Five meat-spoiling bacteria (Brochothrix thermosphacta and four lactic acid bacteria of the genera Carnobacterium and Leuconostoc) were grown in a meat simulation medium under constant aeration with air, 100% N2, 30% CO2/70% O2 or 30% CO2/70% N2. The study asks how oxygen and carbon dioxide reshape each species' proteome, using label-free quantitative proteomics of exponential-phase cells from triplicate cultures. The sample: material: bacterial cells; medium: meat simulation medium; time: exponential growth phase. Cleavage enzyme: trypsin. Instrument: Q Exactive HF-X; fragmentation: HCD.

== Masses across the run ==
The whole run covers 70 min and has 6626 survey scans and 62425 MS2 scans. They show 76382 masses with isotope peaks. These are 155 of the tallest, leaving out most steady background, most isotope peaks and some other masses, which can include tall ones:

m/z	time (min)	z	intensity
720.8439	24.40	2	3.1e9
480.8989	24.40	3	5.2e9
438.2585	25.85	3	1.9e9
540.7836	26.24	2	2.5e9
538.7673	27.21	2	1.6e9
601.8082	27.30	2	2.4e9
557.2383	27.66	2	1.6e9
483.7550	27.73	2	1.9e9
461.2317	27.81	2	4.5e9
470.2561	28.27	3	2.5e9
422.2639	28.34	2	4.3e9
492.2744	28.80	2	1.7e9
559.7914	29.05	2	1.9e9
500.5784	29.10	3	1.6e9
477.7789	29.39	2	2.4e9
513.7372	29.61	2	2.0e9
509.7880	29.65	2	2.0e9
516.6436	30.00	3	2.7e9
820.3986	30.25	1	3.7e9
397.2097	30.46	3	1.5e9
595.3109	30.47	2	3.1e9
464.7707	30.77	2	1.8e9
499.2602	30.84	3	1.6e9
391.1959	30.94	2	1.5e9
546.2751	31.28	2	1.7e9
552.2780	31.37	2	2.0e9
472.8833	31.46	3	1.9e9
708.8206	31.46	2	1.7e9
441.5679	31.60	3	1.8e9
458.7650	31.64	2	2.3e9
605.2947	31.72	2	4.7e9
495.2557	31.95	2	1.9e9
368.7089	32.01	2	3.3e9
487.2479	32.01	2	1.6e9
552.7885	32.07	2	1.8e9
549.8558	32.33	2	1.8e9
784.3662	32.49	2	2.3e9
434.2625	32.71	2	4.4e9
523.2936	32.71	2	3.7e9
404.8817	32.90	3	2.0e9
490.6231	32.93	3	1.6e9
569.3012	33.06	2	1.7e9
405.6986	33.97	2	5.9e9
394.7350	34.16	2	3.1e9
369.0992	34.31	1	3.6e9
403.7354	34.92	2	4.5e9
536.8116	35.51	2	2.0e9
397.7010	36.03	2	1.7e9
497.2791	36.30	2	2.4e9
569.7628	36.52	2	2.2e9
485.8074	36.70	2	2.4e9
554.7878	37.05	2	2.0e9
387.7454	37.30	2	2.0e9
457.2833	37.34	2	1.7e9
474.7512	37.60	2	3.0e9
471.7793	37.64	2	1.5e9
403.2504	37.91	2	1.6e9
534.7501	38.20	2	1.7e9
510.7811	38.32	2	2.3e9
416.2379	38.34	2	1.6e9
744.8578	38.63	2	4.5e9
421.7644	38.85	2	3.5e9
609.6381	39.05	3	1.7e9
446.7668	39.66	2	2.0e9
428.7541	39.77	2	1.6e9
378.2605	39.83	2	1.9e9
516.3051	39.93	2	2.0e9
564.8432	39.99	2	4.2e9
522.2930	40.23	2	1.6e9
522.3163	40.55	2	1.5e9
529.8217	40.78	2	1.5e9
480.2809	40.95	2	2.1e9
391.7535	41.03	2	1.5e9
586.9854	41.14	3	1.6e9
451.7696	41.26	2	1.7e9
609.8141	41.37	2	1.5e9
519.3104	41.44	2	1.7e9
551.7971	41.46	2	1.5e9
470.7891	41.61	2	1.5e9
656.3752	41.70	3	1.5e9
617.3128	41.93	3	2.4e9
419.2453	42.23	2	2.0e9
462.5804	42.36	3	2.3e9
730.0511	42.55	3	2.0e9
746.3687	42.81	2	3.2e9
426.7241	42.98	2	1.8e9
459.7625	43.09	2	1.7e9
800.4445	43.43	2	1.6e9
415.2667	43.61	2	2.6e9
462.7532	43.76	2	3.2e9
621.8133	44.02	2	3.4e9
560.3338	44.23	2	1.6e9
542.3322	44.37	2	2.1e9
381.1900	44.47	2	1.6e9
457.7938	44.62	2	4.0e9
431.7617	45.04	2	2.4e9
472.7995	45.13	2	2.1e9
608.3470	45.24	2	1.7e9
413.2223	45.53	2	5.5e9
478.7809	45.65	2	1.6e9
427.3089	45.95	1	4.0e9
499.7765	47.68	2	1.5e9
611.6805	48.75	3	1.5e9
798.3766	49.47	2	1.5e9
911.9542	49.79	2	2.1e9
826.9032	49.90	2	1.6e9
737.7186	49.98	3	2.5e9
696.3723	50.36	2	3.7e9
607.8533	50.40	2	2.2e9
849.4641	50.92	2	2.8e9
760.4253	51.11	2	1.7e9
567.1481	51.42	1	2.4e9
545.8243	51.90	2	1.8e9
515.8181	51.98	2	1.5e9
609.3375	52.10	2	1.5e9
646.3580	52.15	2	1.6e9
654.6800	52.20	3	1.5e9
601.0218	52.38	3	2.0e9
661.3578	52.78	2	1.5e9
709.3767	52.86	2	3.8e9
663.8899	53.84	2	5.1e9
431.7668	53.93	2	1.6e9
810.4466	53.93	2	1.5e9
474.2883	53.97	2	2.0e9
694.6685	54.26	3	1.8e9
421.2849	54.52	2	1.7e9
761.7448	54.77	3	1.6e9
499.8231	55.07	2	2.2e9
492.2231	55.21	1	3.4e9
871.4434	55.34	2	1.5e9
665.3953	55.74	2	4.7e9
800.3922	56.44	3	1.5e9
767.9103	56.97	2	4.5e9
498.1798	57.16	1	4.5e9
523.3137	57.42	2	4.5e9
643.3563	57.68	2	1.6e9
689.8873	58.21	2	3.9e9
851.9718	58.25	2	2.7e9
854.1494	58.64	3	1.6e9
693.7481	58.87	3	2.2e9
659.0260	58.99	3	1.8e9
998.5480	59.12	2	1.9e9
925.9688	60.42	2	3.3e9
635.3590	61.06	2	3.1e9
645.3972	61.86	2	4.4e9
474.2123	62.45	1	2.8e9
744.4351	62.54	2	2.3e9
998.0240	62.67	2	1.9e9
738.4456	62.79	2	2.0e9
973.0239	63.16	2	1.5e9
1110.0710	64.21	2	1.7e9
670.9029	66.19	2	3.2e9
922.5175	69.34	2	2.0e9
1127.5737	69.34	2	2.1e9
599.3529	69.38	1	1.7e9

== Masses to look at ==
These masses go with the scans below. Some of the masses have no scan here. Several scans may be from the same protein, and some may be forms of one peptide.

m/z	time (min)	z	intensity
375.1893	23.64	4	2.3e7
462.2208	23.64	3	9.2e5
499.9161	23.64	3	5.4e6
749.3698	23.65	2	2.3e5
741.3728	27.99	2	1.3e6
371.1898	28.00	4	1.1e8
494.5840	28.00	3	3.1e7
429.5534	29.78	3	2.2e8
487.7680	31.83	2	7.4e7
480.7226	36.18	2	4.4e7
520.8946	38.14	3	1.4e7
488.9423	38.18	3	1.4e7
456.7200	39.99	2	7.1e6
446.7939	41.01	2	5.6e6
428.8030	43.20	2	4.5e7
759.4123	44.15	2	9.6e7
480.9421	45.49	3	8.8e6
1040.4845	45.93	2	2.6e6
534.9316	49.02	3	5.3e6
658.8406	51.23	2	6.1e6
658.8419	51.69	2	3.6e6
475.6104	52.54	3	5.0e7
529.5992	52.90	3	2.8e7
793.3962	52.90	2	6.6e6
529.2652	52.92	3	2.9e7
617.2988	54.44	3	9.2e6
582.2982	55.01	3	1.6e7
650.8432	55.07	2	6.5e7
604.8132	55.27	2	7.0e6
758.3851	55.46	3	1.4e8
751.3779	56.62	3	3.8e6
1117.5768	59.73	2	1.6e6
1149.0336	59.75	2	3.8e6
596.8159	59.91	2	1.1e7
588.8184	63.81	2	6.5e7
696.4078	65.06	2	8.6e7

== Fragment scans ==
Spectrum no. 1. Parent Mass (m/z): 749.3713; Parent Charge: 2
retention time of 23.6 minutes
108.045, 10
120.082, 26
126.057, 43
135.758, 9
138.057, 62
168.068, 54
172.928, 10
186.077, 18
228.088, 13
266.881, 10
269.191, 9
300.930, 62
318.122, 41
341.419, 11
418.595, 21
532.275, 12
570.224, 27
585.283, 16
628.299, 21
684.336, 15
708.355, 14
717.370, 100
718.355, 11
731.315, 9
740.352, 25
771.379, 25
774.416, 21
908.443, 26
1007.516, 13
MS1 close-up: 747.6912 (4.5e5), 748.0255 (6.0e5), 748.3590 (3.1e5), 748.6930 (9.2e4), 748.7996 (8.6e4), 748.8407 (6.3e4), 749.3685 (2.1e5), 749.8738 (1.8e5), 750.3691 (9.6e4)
Likeliest peptide: IETM[+15.9949]VHSVGHSER
Reliability: 99%
From: Valine--tRNA ligase (valS, A0AAW9KDL0)
Explained peaks: {"585.283": "y5", "684.336": "y6", "771.379": "y7", "908.443": "y8", "1007.516": "y9", "628.299": "y11(2+)", "717.370": "precursor-CH4SO(2+)", "740.352": "precursor-H2O(2+)"}

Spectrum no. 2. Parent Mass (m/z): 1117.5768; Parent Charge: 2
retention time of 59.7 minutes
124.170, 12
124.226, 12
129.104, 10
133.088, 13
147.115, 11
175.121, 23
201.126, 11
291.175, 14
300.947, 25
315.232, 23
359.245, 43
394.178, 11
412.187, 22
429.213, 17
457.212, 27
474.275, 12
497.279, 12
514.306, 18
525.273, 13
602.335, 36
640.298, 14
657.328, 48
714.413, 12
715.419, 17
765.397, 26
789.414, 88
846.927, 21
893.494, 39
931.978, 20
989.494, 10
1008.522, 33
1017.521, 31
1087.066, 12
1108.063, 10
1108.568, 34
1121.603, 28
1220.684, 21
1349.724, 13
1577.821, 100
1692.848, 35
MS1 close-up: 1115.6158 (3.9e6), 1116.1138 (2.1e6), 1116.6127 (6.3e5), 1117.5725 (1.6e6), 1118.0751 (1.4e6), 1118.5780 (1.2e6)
Likeliest peptide: SLGNGIDPMEVIDKYGADALR
Reliability: 99%
From: Valine--tRNA ligase (valS, A0AAW9KDL0)
Explained peaks: {"175.121": "y1", "359.245": "y3", "474.275": "y4", "602.335": "y6", "765.397": "y7", "893.494": "y8", "1008.522": "y9", "1121.603": "y10", "1220.684": "y11", "1349.724": "y12", "1577.821": "y14", "789.414": "y14(2+)", "1692.848": "y15", "846.927": "y15(2+)", "931.978": "y17(2+)", "1017.521": "y19(2+)", "201.126": "b2", "429.213": "b5", "657.328": "b7", "412.187": "b5-NH3", "525.273": "b6-NH3", "640.298": "b7-NH3", "1108.568": "precursor-H2O(2+)"}

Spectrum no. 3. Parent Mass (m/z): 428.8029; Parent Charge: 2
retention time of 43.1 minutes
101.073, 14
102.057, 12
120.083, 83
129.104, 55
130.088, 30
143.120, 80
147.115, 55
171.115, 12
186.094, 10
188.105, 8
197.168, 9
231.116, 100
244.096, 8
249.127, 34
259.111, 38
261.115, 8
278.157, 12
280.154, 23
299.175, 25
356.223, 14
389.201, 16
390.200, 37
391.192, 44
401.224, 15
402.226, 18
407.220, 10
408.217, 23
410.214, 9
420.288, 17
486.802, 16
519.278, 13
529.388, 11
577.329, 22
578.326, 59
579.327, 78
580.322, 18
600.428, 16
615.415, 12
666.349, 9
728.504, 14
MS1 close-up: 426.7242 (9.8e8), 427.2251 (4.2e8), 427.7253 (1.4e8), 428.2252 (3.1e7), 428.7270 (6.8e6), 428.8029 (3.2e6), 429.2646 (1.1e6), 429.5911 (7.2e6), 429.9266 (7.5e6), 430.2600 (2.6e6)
Likeliest peptide: KIELLIK
Reliability: 75%
Could also be: KLLELIK (confidence 15%)
From: Valine--tRNA ligase (valS, A0AAW9KDL0), if the peptide is right
Explained peaks (best match): {"147.115": "y1", "615.415": "y5", "728.504": "y6", "130.088": "y1-NH3", "420.288": "precursor-NH3(2+)"}

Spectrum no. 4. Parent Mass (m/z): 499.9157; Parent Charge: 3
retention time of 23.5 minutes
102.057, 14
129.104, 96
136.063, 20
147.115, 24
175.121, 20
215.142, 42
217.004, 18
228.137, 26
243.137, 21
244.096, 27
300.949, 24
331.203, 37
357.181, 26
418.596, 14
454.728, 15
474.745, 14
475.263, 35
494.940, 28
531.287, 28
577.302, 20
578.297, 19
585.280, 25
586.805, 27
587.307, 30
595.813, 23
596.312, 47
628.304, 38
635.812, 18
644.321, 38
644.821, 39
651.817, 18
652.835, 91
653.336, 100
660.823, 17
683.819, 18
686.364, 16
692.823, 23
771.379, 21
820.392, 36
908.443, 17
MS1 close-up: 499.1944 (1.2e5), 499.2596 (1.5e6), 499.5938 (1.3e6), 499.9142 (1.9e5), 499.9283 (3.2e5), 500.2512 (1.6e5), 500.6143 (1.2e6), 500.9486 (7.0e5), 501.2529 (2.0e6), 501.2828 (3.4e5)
The same neutral mass as scan 1, at another charge and at about the same time. The peaks in common include scan 1's y5, y7, y8 and y11(2+).
Likeliest peptide: IETM[+15.9949]VHSVGHSER
Reliability: 99%
From: Valine--tRNA ligase (valS, A0AAW9KDL0)
Explained peaks: {"175.121": "y1", "585.280": "y5", "771.379": "y7", "908.443": "y8", "454.728": "y8(2+)", "628.304": "y11(2+)", "692.823": "y12(2+)", "243.137": "b2", "660.823": "y12-CH4SO(2+)", "683.819": "y12-H2O(2+)", "215.142": "a2", "102.057": "E immonium"}

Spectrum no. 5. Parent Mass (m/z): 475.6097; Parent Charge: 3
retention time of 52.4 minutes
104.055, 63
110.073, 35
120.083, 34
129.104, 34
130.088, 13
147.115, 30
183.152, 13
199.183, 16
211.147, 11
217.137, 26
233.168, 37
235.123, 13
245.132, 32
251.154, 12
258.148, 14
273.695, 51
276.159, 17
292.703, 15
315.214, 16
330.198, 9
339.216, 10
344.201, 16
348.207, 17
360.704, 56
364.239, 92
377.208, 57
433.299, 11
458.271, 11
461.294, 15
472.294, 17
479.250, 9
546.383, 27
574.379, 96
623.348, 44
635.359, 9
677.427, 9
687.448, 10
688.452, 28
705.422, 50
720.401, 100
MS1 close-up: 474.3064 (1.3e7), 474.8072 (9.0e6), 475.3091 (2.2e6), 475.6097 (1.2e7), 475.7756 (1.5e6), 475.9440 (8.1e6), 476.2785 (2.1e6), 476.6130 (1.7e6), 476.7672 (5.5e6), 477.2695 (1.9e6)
Likeliest peptide: LLHPIMPFVTEK
Reliability: 99%
From: Valine--tRNA ligase (valS, A0AAW9KDL0)
Explained peaks: {"147.115": "y1", "276.159": "y2", "377.208": "y3", "623.348": "y5", "720.401": "y6", "360.704": "y6(2+)", "364.239": "b3", "461.294": "b4", "574.379": "b5", "705.422": "b6", "129.104": "y1-H2O", "130.088": "y1-NH3", "258.148": "y2-H2O", "458.271": "y4-H2O", "199.183": "a2", "433.299": "a4", "546.383": "a5", "677.427": "a6", "183.152": "int(PI-CO)", "211.147": "int(PI)", "217.137": "int(PF-CO)", "235.123": "int(HP)", "245.132": "int(PF)", "251.154": "int(LH)", "344.201": "int(PFV)", "348.207": "int(LHP)", "479.250": "int(HPIM)", "104.055": "M immonium", "110.073": "H immonium", "120.083": "F immonium"}

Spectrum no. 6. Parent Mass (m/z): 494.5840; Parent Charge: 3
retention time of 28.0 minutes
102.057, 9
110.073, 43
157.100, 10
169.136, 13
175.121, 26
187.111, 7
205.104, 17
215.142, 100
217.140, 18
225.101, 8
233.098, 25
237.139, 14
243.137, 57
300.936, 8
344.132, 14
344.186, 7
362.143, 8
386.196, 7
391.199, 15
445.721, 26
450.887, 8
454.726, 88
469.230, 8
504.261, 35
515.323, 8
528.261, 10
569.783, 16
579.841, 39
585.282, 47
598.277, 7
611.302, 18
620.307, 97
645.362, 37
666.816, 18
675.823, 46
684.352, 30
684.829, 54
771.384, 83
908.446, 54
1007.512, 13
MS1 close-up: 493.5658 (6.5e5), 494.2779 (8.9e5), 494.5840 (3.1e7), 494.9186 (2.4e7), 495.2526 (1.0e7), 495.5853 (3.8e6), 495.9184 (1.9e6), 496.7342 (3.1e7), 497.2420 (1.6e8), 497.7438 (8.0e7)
Against scan 4, the neutral mass is about 16.00 Da lighter. The peaks in common include scan 4's b2, y1, y5, y7, y8 and y8(2+). Moved by the same mass, divided by the ion's charge: that scan's y11(2+) to 620.307, y12(2+) to 684.829.
Likeliest peptide: IETMVHSVGHSER
Reliability: 99%
From: Valine--tRNA ligase (valS, A0AAW9KDL0)
Explained peaks: {"175.121": "y1", "391.199": "y3", "528.261": "y4", "585.282": "y5", "684.352": "y6", "771.384": "y7", "386.196": "y7(2+)", "908.446": "y8", "454.726": "y8(2+)", "1007.512": "y9", "504.261": "y9(2+)", "569.783": "y10(2+)", "620.307": "y11(2+)", "684.829": "y12(2+)", "243.137": "b2", "344.186": "b3", "445.721": "y8-H2O(2+)", "611.302": "y11-H2O(2+)", "675.823": "y12-H2O(2+)", "215.142": "a2", "157.100": "int(VG)", "187.111": "int(SV)", "205.104": "int(TM-CO)", "225.101": "int(HS)", "233.098": "int(TM)", "237.139": "int(VH)", "344.132": "int(ETM-H2O)", "362.143": "int(ETM)", "469.230": "int(TMVH)", "102.057": "E immonium", "110.073": "H immonium"}

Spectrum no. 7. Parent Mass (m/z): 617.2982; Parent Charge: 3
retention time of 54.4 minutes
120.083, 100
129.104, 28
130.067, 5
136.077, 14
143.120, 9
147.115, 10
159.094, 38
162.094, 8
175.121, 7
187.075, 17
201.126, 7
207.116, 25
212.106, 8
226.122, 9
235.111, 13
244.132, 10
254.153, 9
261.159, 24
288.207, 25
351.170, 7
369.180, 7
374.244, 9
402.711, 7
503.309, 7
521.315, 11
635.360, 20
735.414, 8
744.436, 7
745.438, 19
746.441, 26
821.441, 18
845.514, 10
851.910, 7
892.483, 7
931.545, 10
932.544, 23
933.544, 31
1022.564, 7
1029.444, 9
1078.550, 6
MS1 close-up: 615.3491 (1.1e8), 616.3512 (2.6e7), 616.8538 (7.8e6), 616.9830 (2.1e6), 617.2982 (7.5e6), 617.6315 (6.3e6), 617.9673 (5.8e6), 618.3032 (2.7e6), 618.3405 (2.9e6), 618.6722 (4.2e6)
Likeliest peptide: FSYDKMDAAWNFINK
Reliability: 99%
From: Valine--tRNA ligase (valS, A0AAW9KDL0)
Explained peaks: {"147.115": "y1", "261.159": "y2", "374.244": "y3", "521.315": "y4", "635.360": "y5", "821.441": "y6", "892.483": "y7", "1078.550": "y9", "851.910": "y14(2+)", "235.111": "b2", "1029.444": "b9", "129.104": "y1-H2O", "244.132": "y2-NH3", "402.711": "y6-NH3(2+)", "207.116": "a2", "187.075": "int(DA)", "120.083": "F immonium", "136.077": "Y immonium", "159.094": "W immonium"}

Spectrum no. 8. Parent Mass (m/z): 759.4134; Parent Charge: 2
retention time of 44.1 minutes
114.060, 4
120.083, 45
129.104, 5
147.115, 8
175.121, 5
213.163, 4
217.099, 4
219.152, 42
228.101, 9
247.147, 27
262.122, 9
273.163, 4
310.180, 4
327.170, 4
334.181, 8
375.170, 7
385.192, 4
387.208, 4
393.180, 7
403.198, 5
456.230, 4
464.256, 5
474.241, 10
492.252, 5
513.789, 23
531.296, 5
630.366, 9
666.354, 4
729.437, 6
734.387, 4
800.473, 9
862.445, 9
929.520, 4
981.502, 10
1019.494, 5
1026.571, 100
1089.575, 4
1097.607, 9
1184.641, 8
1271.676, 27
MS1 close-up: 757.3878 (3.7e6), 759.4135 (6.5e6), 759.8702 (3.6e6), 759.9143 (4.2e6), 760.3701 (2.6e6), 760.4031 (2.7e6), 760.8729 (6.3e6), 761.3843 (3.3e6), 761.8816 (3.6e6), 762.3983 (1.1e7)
Likeliest peptide: FVSSAPEAVVQVER
Reliability: 99%
From: Valine--tRNA ligase (valS, A0AAW9KDL0)
Explained peaks: {"175.121": "y1", "531.296": "y4", "630.366": "y5", "729.437": "y6", "800.473": "y7", "929.520": "y8", "1026.571": "y9", "513.789": "y9(2+)", "1097.607": "y10", "1184.641": "y11", "1271.676": "y12", "247.147": "b2", "334.181": "b3", "492.252": "b5", "474.241": "b5-H2O", "219.152": "a2", "464.256": "a5", "120.083": "F immonium"}

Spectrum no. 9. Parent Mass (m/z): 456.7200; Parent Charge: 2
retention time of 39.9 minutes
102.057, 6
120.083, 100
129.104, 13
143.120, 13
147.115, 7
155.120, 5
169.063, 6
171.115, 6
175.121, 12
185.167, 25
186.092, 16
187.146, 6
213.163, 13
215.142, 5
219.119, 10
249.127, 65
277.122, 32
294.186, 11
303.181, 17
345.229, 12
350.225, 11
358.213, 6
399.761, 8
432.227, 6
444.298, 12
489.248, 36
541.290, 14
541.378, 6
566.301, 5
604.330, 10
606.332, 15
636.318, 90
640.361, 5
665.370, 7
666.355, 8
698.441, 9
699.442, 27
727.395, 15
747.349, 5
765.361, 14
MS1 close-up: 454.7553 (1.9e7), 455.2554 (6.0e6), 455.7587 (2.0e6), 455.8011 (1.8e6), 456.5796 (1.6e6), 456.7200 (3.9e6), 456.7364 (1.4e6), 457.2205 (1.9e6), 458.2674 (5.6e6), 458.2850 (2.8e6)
Likeliest peptide: FEFGEAGR
Reliability: 99%
From: Valine--tRNA ligase (valS, A0AAW9KDL0)
Explained peaks: {"175.121": "y1", "303.181": "y3", "432.227": "y4", "489.248": "y5", "636.318": "y6", "765.361": "y7", "277.122": "b2", "747.349": "y7-H2O", "249.127": "a2", "102.057": "E immonium", "120.083": "F immonium"}

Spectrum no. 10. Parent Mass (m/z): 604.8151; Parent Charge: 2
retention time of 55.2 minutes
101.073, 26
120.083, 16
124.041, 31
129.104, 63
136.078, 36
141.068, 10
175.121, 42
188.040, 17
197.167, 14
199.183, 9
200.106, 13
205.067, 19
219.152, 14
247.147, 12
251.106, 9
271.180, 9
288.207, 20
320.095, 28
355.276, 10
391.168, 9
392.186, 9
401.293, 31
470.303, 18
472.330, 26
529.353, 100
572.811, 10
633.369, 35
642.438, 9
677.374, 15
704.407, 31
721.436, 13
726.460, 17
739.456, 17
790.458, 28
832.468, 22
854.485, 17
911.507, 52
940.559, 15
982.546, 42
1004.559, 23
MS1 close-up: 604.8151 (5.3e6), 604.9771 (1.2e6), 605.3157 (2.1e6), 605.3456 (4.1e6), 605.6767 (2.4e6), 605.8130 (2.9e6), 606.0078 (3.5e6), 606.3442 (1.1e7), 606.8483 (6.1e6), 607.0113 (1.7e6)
Likeliest peptide: GM[+15.9949]DVLM[+15.9949]ELIR
Reliability: 99%
From: Valine--tRNA ligase (valS, A0AAW9KDL0)
Explained peaks: {"175.121": "y1", "288.207": "y2", "401.293": "y3", "677.374": "y5", "790.458": "y6", "1004.559": "y8", "205.067": "b2", "320.095": "b3", "271.180": "y2-NH3", "726.460": "y6-CH4SO", "940.559": "y8-CH4SO", "141.068": "b2-CH4SO", "572.811": "precursor-CH4SO(2+)"}

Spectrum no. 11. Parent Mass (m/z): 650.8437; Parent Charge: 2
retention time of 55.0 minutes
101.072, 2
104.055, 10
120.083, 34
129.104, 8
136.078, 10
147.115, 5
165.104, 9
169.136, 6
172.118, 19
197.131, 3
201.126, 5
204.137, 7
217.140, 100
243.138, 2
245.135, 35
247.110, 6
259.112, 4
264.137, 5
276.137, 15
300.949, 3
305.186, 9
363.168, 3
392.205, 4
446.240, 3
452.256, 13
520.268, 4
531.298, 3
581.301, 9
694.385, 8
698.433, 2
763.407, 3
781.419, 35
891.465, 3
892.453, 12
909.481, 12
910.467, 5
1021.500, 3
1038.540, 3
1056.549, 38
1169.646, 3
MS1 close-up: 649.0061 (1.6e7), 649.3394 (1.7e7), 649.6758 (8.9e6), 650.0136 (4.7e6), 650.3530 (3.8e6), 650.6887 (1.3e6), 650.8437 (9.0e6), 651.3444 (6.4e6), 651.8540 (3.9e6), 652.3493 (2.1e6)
Likeliest peptide: MIFQSLEFTGK
Reliability: 99%
From: Valine--tRNA ligase (valS, A0AAW9KDL0)
Explained peaks: {"147.115": "y1", "204.137": "y2", "305.186": "y3", "452.256": "y4", "581.301": "y5", "694.385": "y6", "781.419": "y7", "909.481": "y8", "1056.549": "y9", "1169.646": "y10", "245.135": "b2", "392.205": "b3", "520.268": "b4", "129.104": "y1-H2O", "763.407": "y7-H2O", "891.465": "y8-H2O", "892.453": "y8-NH3", "446.240": "y8-H2O(2+)", "1038.540": "y9-H2O", "217.140": "a2", "201.126": "int(SL)", "243.138": "int(LE)", "276.137": "int(FQ)", "363.168": "int(FQS)", "101.072": "Q immonium", "104.055": "M immonium", "120.083": "F immonium"}

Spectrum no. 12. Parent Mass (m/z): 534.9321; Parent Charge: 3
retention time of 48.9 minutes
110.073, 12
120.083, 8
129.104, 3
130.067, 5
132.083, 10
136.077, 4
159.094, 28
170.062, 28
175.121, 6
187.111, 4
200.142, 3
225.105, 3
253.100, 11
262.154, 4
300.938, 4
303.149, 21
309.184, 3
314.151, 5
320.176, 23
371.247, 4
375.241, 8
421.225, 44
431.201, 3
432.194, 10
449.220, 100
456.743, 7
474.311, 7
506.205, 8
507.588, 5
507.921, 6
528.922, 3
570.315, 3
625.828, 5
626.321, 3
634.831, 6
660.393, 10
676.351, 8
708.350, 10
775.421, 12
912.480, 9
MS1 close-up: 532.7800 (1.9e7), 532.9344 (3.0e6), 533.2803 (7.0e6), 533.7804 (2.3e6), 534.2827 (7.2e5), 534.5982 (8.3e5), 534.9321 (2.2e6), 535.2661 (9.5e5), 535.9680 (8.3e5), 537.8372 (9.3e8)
Likeliest peptide: WM[+15.9949]ENIHDWVISR picked at isotope +1
Reliability: 99%
From: Valine--tRNA ligase (valS, A0AAW9KDL0)
Explained peaks: {"175.121": "y1", "262.154": "y2", "375.241": "y3", "474.311": "y4", "660.393": "y5", "775.421": "y6", "912.480": "y7", "456.743": "y7(2+)", "570.315": "y9(2+)", "634.831": "y10(2+)", "708.350": "y11(2+)", "625.828": "y10-H2O(2+)", "626.321": "y10-NH3(2+)", "676.351": "y11-CH4SO(2+)", "528.922": "precursor-NH3(3+)", "110.073": "H immonium", "159.094": "W immonium"}

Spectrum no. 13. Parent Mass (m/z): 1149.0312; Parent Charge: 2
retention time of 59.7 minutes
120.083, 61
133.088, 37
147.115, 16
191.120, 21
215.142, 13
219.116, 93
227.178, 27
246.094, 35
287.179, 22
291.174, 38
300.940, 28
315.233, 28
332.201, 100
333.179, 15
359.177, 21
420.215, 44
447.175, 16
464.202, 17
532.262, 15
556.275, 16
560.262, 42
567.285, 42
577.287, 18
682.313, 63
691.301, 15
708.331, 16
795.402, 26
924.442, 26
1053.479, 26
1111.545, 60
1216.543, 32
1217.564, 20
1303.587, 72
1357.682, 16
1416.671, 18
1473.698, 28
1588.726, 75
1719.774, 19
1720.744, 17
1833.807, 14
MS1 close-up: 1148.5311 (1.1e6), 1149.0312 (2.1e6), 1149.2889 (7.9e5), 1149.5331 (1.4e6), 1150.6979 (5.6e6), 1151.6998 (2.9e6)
Likeliest peptide: FAIMNMN[+0.9840]GLSYEEIDFSGEK picked at isotope +1
Reliability: 90%
From: Valine--tRNA ligase (valS, A0AAW9KDL0)
Explained peaks: {"147.115": "y1", "333.179": "y3", "420.215": "y4", "567.285": "y5", "682.313": "y6", "795.402": "y7", "924.442": "y8", "1053.479": "y9", "1216.543": "y10", "1303.587": "y11", "1416.671": "y12", "1473.698": "y13", "1588.726": "y14", "1719.774": "y15", "1833.807": "y16", "219.116": "b2", "332.201": "b3", "577.287": "b5", "708.331": "b6", "560.262": "b5-NH3", "691.301": "b6-NH3", "191.120": "a2", "246.094": "int(MN)", "359.177": "int(IMN)", "120.083": "F immonium"}

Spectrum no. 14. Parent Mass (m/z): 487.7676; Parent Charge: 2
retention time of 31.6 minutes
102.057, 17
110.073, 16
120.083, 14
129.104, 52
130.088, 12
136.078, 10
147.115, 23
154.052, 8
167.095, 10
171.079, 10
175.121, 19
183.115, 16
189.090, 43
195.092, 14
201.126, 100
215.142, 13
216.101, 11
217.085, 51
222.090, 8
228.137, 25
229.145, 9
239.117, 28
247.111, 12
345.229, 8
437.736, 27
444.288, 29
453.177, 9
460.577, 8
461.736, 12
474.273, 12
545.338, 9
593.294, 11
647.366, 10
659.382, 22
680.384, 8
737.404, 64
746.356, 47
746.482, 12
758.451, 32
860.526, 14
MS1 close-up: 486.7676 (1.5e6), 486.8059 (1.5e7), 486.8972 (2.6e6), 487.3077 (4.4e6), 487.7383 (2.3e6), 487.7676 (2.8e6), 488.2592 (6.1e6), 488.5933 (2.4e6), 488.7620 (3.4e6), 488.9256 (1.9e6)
Likeliest peptide: SEVNTPLSK
Reliability: 95%
From: Valine--tRNA ligase (valS, A0AAW9KDL0)
Explained peaks: {"147.115": "y1", "444.288": "y4", "545.338": "y5", "659.382": "y6", "758.451": "y7", "217.085": "b2", "129.104": "y1-H2O", "130.088": "y1-NH3", "189.090": "a2", "102.057": "E immonium"}

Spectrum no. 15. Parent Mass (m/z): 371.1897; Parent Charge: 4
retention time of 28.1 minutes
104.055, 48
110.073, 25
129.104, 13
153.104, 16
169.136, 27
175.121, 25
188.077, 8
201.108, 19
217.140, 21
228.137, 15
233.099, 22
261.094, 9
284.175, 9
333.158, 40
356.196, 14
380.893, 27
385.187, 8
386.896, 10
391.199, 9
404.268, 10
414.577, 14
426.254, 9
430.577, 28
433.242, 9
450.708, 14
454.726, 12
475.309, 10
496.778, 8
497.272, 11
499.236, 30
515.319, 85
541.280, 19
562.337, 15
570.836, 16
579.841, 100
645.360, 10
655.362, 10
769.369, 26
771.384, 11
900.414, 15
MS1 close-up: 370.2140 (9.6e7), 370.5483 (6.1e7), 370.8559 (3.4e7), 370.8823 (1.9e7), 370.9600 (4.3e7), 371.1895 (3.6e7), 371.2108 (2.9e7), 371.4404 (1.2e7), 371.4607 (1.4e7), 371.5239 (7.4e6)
The same neutral mass as scan 6, in a different charge state and at about the same time. The peaks in common include that scan's y1, y3, y7 and y8(2+).
Likeliest peptide: IETMVHSVGHSER
Reliability: 90%
From: Valine--tRNA ligase (valS, A0AAW9KDL0)
Explained peaks: {"175.121": "y1", "391.199": "y3", "771.384": "y7", "454.726": "y8(2+)", "104.055": "M immonium", "110.073": "H immonium"}

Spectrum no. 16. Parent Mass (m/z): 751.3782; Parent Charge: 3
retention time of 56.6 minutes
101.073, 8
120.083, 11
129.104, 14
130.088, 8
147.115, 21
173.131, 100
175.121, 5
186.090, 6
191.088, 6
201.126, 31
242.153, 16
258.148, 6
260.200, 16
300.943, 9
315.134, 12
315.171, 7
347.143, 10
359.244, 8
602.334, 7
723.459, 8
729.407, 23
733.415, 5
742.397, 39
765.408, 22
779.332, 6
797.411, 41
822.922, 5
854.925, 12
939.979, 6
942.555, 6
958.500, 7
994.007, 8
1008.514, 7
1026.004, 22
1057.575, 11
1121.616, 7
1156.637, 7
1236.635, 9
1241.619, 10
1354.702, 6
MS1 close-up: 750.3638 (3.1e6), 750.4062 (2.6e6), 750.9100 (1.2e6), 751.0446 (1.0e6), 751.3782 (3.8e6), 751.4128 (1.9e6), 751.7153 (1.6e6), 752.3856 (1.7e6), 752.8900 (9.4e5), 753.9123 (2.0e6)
Likeliest peptide: SLGN[+0.9840]GIDPM[+15.9949]EVIDKYGADALR picked at isotope +1
Reliability: 90%
From: Valine--tRNA ligase (valS, A0AAW9KDL0)
Explained peaks: {"175.121": "y1", "359.244": "y3", "602.334": "y6", "1121.616": "y10", "797.411": "y14(2+)", "854.925": "y15(2+)", "939.979": "y17(2+)", "1026.004": "y19(2+)", "201.126": "b2", "258.148": "b3", "765.408": "y14-CH4SO(2+)", "822.922": "y15-CH4SO(2+)", "994.007": "y19-CH4SO(2+)", "173.131": "a2", "315.134": "int(GADA)"}

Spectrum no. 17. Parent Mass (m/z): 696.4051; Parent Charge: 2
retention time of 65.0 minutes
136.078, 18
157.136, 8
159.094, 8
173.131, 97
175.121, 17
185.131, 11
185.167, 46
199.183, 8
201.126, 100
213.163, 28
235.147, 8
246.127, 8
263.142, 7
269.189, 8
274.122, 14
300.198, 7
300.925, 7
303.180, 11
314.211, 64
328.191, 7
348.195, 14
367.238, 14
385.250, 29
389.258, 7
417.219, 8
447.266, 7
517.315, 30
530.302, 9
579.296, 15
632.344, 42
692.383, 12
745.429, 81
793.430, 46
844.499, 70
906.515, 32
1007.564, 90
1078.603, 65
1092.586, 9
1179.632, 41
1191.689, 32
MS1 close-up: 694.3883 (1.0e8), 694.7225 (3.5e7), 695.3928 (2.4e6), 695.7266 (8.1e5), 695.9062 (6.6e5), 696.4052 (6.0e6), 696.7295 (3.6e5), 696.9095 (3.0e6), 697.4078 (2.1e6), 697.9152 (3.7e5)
Likeliest peptide: SILAYVLDQTLR
Reliability: 99%
From: Valine--tRNA ligase (valS, A0AAW9KDL0)
Explained peaks: {"175.121": "y1", "389.258": "y3", "517.315": "y4", "632.344": "y5", "745.429": "y6", "844.499": "y7", "1007.564": "y8", "1078.603": "y9", "1191.689": "y10", "201.126": "b2", "314.211": "b3", "385.250": "b4", "367.238": "b4-H2O", "530.302": "b5-H2O", "173.131": "a2", "157.136": "int(LA-CO)", "185.131": "int(LA)", "185.167": "int(VL-CO)", "213.163": "int(VL)", "235.147": "int(YV-CO)", "263.142": "int(YV)", "328.191": "int(VLD)", "348.195": "int(LAY)", "447.266": "int(LAYV)", "136.078": "Y immonium"}

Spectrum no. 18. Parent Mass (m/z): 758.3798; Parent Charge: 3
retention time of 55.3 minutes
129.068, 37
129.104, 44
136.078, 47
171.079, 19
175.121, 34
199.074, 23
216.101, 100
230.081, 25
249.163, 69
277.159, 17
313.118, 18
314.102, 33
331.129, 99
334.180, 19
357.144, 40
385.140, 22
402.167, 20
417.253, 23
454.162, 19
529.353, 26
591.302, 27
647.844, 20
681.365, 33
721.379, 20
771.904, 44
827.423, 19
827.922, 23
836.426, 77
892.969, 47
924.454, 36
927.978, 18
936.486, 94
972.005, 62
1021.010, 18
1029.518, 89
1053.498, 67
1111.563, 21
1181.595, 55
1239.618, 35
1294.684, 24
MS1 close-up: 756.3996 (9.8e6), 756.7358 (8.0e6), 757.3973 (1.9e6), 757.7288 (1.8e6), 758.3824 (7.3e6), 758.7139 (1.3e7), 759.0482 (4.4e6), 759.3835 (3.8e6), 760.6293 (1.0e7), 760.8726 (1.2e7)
Likeliest peptide: TNDASIETFLKENETYIER
Reliability: 99%
From: Valine--tRNA ligase (valS, A0AAW9KDL0)
Explained peaks: {"175.121": "y1", "417.253": "y3", "681.365": "y5", "924.454": "y7", "1053.498": "y8", "1181.595": "y9", "591.302": "y9(2+)", "1294.684": "y10", "647.844": "y10(2+)", "721.379": "y11(2+)", "771.904": "y12(2+)", "836.426": "y13(2+)", "892.969": "y14(2+)", "936.486": "y15(2+)", "972.005": "y16(2+)", "1029.518": "y17(2+)", "216.101": "b2", "331.129": "b3", "402.167": "b4", "827.423": "y13-H2O(2+)", "927.978": "y15-NH3(2+)", "1021.010": "y17-NH3(2+)", "199.074": "b2-NH3", "313.118": "b3-H2O", "314.102": "b3-NH3", "385.140": "b4-NH3", "230.081": "int(ND)", "249.163": "int(YI-CO)", "277.159": "int(YI)", "136.078": "Y immonium", "827.922": "y13-H2O(2+)+i"}

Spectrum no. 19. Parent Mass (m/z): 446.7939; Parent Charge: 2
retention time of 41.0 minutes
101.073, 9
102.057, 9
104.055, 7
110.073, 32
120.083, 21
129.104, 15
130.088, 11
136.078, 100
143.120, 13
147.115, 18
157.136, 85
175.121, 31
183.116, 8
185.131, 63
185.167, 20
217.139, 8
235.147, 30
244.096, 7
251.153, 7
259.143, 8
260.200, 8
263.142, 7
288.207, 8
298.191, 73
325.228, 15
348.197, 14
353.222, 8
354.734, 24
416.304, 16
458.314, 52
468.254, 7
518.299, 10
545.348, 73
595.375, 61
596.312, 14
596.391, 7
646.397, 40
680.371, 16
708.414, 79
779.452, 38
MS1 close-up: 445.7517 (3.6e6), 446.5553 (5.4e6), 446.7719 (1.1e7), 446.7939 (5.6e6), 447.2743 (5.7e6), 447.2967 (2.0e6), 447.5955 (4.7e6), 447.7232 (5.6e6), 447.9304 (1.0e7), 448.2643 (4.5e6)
Likeliest peptide: ALIHGLIR
Reliability: 90%
From: Valine--tRNA ligase (valS, A0AAW9KDL0)
Explained peaks: {"175.121": "y1", "288.207": "y2", "458.314": "y4", "595.375": "y5", "298.191": "y5(2+)", "354.734": "y6(2+)", "185.131": "b2", "157.136": "a2", "110.073": "H immonium"}
Apparently also in the isolation window: LAYVGITR, 2+, precursor 446.77. Ions: b3 348.197, y5 545.348, y6 708.414, y7 779.452

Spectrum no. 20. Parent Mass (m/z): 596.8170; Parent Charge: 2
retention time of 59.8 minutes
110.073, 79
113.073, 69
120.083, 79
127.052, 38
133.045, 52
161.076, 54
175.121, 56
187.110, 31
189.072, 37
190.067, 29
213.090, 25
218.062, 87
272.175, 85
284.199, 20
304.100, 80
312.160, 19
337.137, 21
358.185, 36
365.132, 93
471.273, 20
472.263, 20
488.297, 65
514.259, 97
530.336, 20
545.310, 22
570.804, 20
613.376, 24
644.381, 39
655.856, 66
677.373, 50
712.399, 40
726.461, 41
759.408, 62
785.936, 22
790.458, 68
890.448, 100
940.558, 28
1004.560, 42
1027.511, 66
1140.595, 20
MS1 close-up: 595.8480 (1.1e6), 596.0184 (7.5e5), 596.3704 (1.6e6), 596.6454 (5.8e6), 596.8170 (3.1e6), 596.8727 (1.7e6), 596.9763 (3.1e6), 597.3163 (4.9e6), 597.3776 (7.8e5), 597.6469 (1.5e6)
Relative to scan 10, the neutral mass is about 16.00 Da lighter. The peaks in common include scan 10's y1, y5, y6 and y8. Moved by the same mass: that scan's b2 to 189.072, b3 to 304.100.
Likeliest peptide: GMDVLM[+15.9949]ELIR
Reliability: 99%
From: Valine--tRNA ligase (valS, A0AAW9KDL0)
Explained peaks: {"175.121": "y1", "530.336": "y4", "677.373": "y5", "790.458": "y6", "1004.560": "y8", "189.072": "b2", "304.100": "b3", "613.376": "y5-CH4SO", "726.461": "y6-CH4SO", "940.558": "y8-CH4SO", "161.076": "a2"}

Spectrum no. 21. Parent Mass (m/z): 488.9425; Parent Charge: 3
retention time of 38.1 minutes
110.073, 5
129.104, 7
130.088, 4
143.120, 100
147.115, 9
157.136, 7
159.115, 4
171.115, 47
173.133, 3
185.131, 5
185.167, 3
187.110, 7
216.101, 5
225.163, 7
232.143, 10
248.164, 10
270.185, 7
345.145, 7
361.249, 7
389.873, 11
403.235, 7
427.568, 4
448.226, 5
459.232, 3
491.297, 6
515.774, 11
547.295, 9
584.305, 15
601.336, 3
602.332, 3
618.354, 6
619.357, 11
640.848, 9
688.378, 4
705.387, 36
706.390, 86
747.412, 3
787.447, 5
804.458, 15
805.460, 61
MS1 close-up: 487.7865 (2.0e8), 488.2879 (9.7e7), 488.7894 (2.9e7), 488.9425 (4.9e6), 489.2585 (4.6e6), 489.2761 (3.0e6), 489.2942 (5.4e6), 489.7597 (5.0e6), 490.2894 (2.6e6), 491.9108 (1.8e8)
Relative to scan 19, this peptide measures about 572.23 Da heavier. Shared peaks include that scan's b2. Shifted by that mass, divided by the ion's charge: scan 19's y5(2+) to 584.305 (y10(2+) here), y6(2+) to 640.848 (y11(2+) here).
Likeliest peptide: ALIHGLIRDEDGR
Reliability: 90%
From: Valine--tRNA ligase (valS, A0AAW9KDL0)
Explained peaks: {"232.143": "y2", "515.774": "y9(2+)", "584.305": "y10(2+)", "389.873": "y10(3+)", "640.848": "y11(2+)", "427.568": "y11(3+)", "185.131": "b2", "157.136": "a2", "110.073": "H immonium"}

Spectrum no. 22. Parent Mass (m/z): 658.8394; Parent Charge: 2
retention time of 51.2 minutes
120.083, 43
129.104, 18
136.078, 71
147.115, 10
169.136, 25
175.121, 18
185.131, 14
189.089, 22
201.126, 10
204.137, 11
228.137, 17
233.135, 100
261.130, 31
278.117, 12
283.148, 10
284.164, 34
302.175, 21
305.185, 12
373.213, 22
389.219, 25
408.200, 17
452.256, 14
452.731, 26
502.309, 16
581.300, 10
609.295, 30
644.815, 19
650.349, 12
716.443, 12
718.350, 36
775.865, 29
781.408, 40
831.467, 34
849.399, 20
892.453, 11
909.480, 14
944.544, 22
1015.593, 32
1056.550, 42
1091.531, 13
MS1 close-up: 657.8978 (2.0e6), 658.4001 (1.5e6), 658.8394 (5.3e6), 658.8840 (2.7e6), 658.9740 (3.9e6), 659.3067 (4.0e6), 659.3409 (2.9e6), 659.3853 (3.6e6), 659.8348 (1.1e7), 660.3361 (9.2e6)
Compared with scan 11, the neutral mass is about 15.99 Da heavier. Recurring here: that scan's y1, y2, y3, y4, y5, y8 and y9. Shifted by that mass: scan 11's b2 to 261.130, b3 to 408.200.
Likeliest peptide: M[+15.9949]IFQSLEFTGK
Reliability: 99%
From: Valine--tRNA ligase (valS, A0AAW9KDL0)
Explained peaks: {"147.115": "y1", "204.137": "y2", "305.185": "y3", "452.256": "y4", "581.300": "y5", "909.480": "y8", "1056.550": "y9", "261.130": "b2", "408.200": "b3", "129.104": "y1-H2O", "892.453": "y8-NH3", "233.135": "a2", "201.126": "int(SL)", "120.083": "F immonium"}
Apparently also in the isolation window: TSLAIDTILNQK, 2+, precursor 658.88. Ions: b2 189.089, b3 302.175, b4 373.213, y3 389.219, y6 716.443, y7 831.467, y9 1015.593

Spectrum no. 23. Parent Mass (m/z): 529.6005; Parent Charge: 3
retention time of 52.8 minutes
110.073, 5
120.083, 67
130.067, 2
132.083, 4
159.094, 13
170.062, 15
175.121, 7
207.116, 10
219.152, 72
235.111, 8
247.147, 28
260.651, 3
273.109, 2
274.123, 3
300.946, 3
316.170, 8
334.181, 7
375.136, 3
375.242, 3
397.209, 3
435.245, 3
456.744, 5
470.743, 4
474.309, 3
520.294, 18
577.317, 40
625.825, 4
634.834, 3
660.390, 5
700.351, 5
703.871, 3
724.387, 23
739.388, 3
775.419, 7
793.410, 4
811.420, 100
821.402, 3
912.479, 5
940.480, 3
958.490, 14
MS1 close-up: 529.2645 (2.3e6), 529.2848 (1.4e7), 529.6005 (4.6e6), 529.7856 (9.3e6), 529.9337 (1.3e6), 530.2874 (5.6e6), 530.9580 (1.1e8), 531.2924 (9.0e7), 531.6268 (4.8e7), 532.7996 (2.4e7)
Likeliest peptide: WMENIHDWVISR picked at isotope +1
Reliability: 90%
From: Valine--tRNA ligase (valS, A0AAW9KDL0)
Explained peaks: {"175.121": "y1", "375.242": "y3", "474.309": "y4", "660.390": "y5", "775.419": "y6", "912.479": "y7", "456.744": "y7(2+)", "634.834": "y10(2+)", "700.351": "y11(2+)", "625.825": "y10-H2O(2+)", "110.073": "H immonium", "159.094": "W immonium"}

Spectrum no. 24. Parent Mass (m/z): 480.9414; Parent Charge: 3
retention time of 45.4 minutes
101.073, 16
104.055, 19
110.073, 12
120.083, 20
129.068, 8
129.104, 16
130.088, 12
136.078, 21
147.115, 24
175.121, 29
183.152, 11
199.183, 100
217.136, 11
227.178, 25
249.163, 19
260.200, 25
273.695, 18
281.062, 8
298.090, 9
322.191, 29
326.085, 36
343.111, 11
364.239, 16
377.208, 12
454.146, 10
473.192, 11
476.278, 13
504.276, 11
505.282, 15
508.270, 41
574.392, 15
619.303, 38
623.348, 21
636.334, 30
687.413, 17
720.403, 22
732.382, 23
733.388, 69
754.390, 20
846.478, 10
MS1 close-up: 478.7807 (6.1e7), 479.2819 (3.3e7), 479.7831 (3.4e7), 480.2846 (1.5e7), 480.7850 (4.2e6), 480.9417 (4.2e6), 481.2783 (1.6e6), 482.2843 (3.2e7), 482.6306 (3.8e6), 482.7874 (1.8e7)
Compared with scan 5, this peptide measures about 16.00 Da heavier. The peaks in common include that scan's b3, y1, y3, y5 and y6.
Likeliest peptide: LLHPIM[+15.9949]PFVTEK
Reliability: 99%
From: Valine--tRNA ligase (valS, A0AAW9KDL0)
Explained peaks: {"147.115": "y1", "377.208": "y3", "476.278": "y4", "623.348": "y5", "720.403": "y6", "227.178": "b2", "364.239": "b3", "129.104": "y1-H2O", "130.088": "y1-NH3", "199.183": "a2", "104.055": "M immonium", "110.073": "H immonium", "120.083": "F immonium"}

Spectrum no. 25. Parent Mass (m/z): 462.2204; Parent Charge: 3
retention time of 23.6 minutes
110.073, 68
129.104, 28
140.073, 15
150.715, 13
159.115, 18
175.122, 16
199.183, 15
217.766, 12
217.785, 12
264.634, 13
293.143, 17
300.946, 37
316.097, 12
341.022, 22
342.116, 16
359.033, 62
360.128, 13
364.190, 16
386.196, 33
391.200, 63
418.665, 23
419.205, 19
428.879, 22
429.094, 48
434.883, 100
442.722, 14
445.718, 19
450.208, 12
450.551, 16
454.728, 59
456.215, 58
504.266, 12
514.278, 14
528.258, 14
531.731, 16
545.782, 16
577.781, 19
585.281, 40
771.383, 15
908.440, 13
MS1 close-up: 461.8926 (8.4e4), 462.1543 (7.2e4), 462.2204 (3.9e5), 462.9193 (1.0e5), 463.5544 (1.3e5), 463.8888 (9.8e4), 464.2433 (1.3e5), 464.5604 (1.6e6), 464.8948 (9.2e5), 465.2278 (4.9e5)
Relative to scan 4, this peptide measures about 113.09 Da lighter. The two peak together, so the shorter may have broken off the longer in the ion source. Recurring here: that scan's y1, y5, y7, y8 and y8(2+).
Likeliest peptide: ETM[+15.9949]VHSVGHSER
Reliability: 99%
From: Valine--tRNA ligase (valS, A0AAW9KDL0)
Explained peaks: {"175.122": "y1", "391.200": "y3", "528.258": "y4", "264.634": "y4(2+)", "585.281": "y5", "293.143": "y5(2+)", "771.383": "y7", "386.196": "y7(2+)", "908.440": "y8", "454.728": "y8(2+)", "504.266": "y9(2+)", "577.781": "y10(2+)", "419.205": "y11(3+)", "445.718": "y8-H2O(2+)", "545.782": "y10-CH4SO(2+)", "360.128": "b3-H2O", "456.215": "precursor-H2O(3+)", "110.073": "H immonium"}

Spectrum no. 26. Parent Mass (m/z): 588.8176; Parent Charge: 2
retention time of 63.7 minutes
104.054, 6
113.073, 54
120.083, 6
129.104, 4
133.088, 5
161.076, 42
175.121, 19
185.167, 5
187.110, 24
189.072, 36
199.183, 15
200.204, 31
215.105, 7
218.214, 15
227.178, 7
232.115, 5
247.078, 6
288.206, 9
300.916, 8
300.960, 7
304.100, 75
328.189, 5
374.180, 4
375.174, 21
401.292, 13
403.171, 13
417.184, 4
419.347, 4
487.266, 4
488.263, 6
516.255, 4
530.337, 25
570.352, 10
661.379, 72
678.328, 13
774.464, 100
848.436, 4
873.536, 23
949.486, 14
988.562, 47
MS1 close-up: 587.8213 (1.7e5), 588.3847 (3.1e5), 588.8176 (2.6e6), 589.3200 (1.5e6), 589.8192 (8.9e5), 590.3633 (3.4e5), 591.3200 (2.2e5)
Relative to scan 20, this peptide measures about 16.00 Da lighter. Recurring here: that scan's b2, b3, y1 and y4. Shifted by that mass: scan 20's y5 to 661.379, y6 to 774.464, y8 to 988.562.
Likeliest peptide: GMDVLMELIR
Reliability: 99%
From: Valine--tRNA ligase (valS, A0AAW9KDL0)
Explained peaks: {"175.121": "y1", "288.206": "y2", "401.292": "y3", "530.337": "y4", "661.379": "y5", "774.464": "y6", "873.536": "y7", "988.562": "y8", "189.072": "b2", "304.100": "b3", "403.171": "b4", "516.255": "b5", "161.076": "a2", "375.174": "a4", "488.263": "a5", "187.110": "int(DV-CO)", "199.183": "int(LI-CO)", "215.105": "int(DV)", "227.178": "int(LI)", "247.078": "int(MD)", "328.189": "int(DVL)", "374.180": "int(LME)", "487.266": "int(LMEL)", "104.054": "M immonium"}

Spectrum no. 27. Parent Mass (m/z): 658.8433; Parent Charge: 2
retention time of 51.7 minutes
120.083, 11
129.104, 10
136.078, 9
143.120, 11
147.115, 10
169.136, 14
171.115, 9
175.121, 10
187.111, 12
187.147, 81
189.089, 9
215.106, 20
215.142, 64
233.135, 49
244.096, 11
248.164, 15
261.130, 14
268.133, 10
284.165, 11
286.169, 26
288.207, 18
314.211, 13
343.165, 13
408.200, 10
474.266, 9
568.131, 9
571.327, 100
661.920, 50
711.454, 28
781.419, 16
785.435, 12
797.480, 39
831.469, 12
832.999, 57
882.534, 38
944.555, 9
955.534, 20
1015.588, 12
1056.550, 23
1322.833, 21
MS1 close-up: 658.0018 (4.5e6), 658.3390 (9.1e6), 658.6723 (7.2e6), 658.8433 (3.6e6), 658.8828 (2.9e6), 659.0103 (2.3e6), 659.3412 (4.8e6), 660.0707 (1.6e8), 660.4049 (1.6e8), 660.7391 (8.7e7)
The same precursor as scan 22 and at about the same time. The peaks in common include that scan's b2, b3, y1 and y9.
Likeliest peptide: M[+15.9949]IFQSLEFTGK
Reliability: 90%
From: Valine--tRNA ligase (valS, A0AAW9KDL0)
Explained peaks: {"147.115": "y1", "781.419": "y7", "1056.550": "y9", "261.130": "b2", "408.200": "b3", "129.104": "y1-H2O", "187.111": "y2-NH3", "233.135": "a2", "120.083": "F immonium"}

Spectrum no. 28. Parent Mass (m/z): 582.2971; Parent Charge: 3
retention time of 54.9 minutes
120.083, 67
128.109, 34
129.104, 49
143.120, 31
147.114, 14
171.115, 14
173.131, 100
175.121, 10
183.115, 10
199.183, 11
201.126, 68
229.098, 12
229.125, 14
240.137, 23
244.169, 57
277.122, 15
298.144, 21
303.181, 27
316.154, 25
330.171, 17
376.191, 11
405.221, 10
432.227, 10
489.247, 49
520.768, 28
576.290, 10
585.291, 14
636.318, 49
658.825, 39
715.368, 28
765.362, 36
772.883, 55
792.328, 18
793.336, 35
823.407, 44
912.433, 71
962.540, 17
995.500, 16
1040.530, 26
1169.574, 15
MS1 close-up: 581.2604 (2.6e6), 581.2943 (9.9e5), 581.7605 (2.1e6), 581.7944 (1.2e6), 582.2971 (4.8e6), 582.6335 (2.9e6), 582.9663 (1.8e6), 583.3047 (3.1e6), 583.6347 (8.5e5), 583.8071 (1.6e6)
Compared with scan 9, the neutral mass is about 832.44 Da heavier. Shared peaks include that scan's y1, y3, y4, y5, y6 and y7.
Likeliest peptide: VTDLFEKFEFGEAGR
Reliability: 99%
From: Valine--tRNA ligase (valS, A0AAW9KDL0)
Explained peaks: {"175.121": "y1", "303.181": "y3", "432.227": "y4", "489.247": "y5", "636.318": "y6", "765.362": "y7", "912.433": "y8", "1040.530": "y9", "520.768": "y9(2+)", "1169.574": "y10", "585.291": "y10(2+)", "658.825": "y11(2+)", "715.368": "y12(2+)", "772.883": "y13(2+)", "823.407": "y14(2+)", "201.126": "b2", "316.154": "b3", "183.115": "b2-H2O", "298.144": "b3-H2O", "173.131": "a2", "576.290": "precursor-H2O(3+)", "277.122": "int(FE)", "330.171": "int(TDL)", "376.191": "int(DLF)", "405.221": "int(FEK)", "120.083": "F immonium"}

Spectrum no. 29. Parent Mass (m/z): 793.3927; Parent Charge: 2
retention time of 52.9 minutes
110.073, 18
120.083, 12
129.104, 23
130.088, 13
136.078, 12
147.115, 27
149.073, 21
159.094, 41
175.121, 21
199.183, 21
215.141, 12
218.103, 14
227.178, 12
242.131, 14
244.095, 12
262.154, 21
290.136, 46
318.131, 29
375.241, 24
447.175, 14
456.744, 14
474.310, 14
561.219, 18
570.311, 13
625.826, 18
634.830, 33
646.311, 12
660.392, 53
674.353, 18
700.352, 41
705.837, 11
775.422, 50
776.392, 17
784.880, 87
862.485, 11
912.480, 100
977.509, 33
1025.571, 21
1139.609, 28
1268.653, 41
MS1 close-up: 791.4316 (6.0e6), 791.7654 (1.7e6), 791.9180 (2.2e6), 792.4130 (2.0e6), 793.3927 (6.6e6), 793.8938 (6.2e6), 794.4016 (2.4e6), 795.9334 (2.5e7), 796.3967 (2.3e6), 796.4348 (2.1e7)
Likeliest peptide: WMENIHDWVISR
Reliability: 99%
From: Valine--tRNA ligase (valS, A0AAW9KDL0)
Explained peaks: {"175.121": "y1", "262.154": "y2", "375.241": "y3", "474.310": "y4", "660.392": "y5", "775.422": "y6", "912.480": "y7", "456.744": "y7(2+)", "1025.571": "y8", "1139.609": "y9", "570.311": "y9(2+)", "1268.653": "y10", "634.830": "y10(2+)", "700.352": "y11(2+)", "318.131": "b2", "447.175": "b3", "561.219": "b4", "625.826": "y10-H2O(2+)", "290.136": "a2", "784.880": "precursor-NH3(2+)", "244.095": "int(EN)", "110.073": "H immonium", "159.094": "W immonium"}

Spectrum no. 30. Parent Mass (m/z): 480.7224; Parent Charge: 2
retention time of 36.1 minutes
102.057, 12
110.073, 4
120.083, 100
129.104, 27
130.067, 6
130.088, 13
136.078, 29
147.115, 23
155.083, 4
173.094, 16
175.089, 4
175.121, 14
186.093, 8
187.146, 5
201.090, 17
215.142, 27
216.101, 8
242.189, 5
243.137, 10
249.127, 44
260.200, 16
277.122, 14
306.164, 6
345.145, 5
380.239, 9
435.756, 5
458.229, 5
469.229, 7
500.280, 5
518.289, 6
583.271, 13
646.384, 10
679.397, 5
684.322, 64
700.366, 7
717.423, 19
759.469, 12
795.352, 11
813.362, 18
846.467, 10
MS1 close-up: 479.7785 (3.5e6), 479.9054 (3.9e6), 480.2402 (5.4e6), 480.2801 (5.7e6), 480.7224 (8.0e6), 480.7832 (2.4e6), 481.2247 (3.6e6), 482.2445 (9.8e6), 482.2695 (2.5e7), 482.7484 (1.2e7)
Likeliest peptide: FETNYMR
Reliability: 98%
From: Valine--tRNA ligase (valS, A0AAW9KDL0)
Explained peaks: {"175.121": "y1", "306.164": "y2", "469.229": "y3", "583.271": "y4", "684.322": "y5", "813.362": "y6", "277.122": "b2", "795.352": "y6-H2O", "249.127": "a2", "216.101": "int(TN)", "345.145": "int(ETN)", "102.057": "E immonium", "120.083": "F immonium", "136.078": "Y immonium"}

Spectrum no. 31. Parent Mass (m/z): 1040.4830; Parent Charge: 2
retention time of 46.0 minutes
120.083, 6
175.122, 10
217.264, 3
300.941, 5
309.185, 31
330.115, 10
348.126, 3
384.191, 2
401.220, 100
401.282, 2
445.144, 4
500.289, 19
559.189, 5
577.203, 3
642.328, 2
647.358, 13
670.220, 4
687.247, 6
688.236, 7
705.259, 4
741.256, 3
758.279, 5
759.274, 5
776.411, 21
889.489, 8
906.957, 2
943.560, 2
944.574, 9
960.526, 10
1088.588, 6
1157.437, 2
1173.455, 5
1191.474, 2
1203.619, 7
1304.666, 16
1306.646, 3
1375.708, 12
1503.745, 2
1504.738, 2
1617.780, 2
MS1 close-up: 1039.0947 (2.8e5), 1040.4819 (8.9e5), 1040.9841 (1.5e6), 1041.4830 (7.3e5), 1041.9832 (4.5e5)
Likeliest peptide: EAM[+15.9949]DNQATDQAIEFVPER
Reliability: 99%
From: Valine--tRNA ligase (valS, A0AAW9KDL0)
Explained peaks: {"175.122": "y1", "401.220": "y3", "500.289": "y4", "647.358": "y5", "776.411": "y6", "889.489": "y7", "960.526": "y8", "1088.588": "y9", "1203.619": "y10", "1304.666": "y11", "1375.708": "y12", "348.126": "b3", "577.203": "b5", "705.259": "b6", "1191.474": "b11", "384.191": "y3-NH3", "330.115": "b3-H2O", "445.144": "b4-H2O", "559.189": "b5-H2O", "687.247": "b6-H2O", "688.236": "b6-NH3", "758.279": "b7-H2O", "759.274": "b7-NH3", "1173.455": "b11-H2O", "120.083": "F immonium"}

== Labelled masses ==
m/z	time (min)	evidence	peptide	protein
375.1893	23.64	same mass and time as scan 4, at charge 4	IETM[+15.9949]VHSVGHSER	valS
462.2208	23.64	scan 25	ETM[+15.9949]VHSVGHSER	valS
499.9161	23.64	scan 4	IETM[+15.9949]VHSVGHSER	valS
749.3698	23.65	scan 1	IETM[+15.9949]VHSVGHSER	valS
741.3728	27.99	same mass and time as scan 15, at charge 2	IETMVHSVGHSER	valS
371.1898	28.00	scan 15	IETMVHSVGHSER	valS
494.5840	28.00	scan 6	IETMVHSVGHSER	valS
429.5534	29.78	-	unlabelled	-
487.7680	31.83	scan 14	SEVNTPLSK	valS
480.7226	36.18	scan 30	FETNYMR	valS
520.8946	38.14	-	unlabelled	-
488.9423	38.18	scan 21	ALIHGLIRDEDGR	valS
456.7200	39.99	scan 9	FEFGEAGR	valS
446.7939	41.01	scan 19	ALIHGLIR	valS
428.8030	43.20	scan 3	KIELLIK (uncertain)	valS, if the peptide is right
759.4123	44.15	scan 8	FVSSAPEAVVQVER	valS
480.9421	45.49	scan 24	LLHPIM[+15.9949]PFVTEK	valS
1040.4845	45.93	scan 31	EAM[+15.9949]DNQATDQAIEFVPER	valS
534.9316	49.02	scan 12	WM[+15.9949]ENIHDWVISR picked at isotope +1	valS
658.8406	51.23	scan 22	M[+15.9949]IFQSLEFTGK	valS
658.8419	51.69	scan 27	M[+15.9949]IFQSLEFTGK	valS
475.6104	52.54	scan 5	LLHPIMPFVTEK	valS
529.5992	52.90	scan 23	WMENIHDWVISR picked at isotope +1	valS
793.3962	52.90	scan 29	WMENIHDWVISR	valS
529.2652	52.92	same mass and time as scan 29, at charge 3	WMENIHDWVISR	valS
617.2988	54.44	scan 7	FSYDKMDAAWNFINK	valS
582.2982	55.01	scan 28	VTDLFEKFEFGEAGR	valS
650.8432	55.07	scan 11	MIFQSLEFTGK	valS
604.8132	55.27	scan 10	GM[+15.9949]DVLM[+15.9949]ELIR	valS
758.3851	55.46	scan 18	TNDASIETFLKENETYIER	valS
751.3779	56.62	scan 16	SLGN[+0.9840]GIDPM[+15.9949]EVIDKYGADALR picked at isotope +1	valS
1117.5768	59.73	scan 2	SLGNGIDPMEVIDKYGADALR	valS
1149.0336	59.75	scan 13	FAIMNMN[+0.9840]GLSYEEIDFSGEK picked at isotope +1	valS
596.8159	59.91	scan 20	GMDVLM[+15.9949]ELIR	valS
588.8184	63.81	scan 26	GMDVLMELIR	valS
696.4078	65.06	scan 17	SILAYVLDQTLR	valS

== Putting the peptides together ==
- Scans 1, 2, 4, 5, 6, 7, 8, 9, 10, 11, 12, 13, 14, 15, 16, 17, 18, 19, 20, 21, 22, 23, 24, 25, 26, 27, 28, 29, 30 and 31: 19 peptides of Valine--tRNA ligase (valS, A0AAW9KDL0). These scans cover residues 338-350, 373-409, 495-505, 511-523, 528-548, 563-577, 584-603, 621-635, 670-693, 725-734, 741-749, 757-775 and 844-857 of its 881 residues. Scan 3 may belong here too.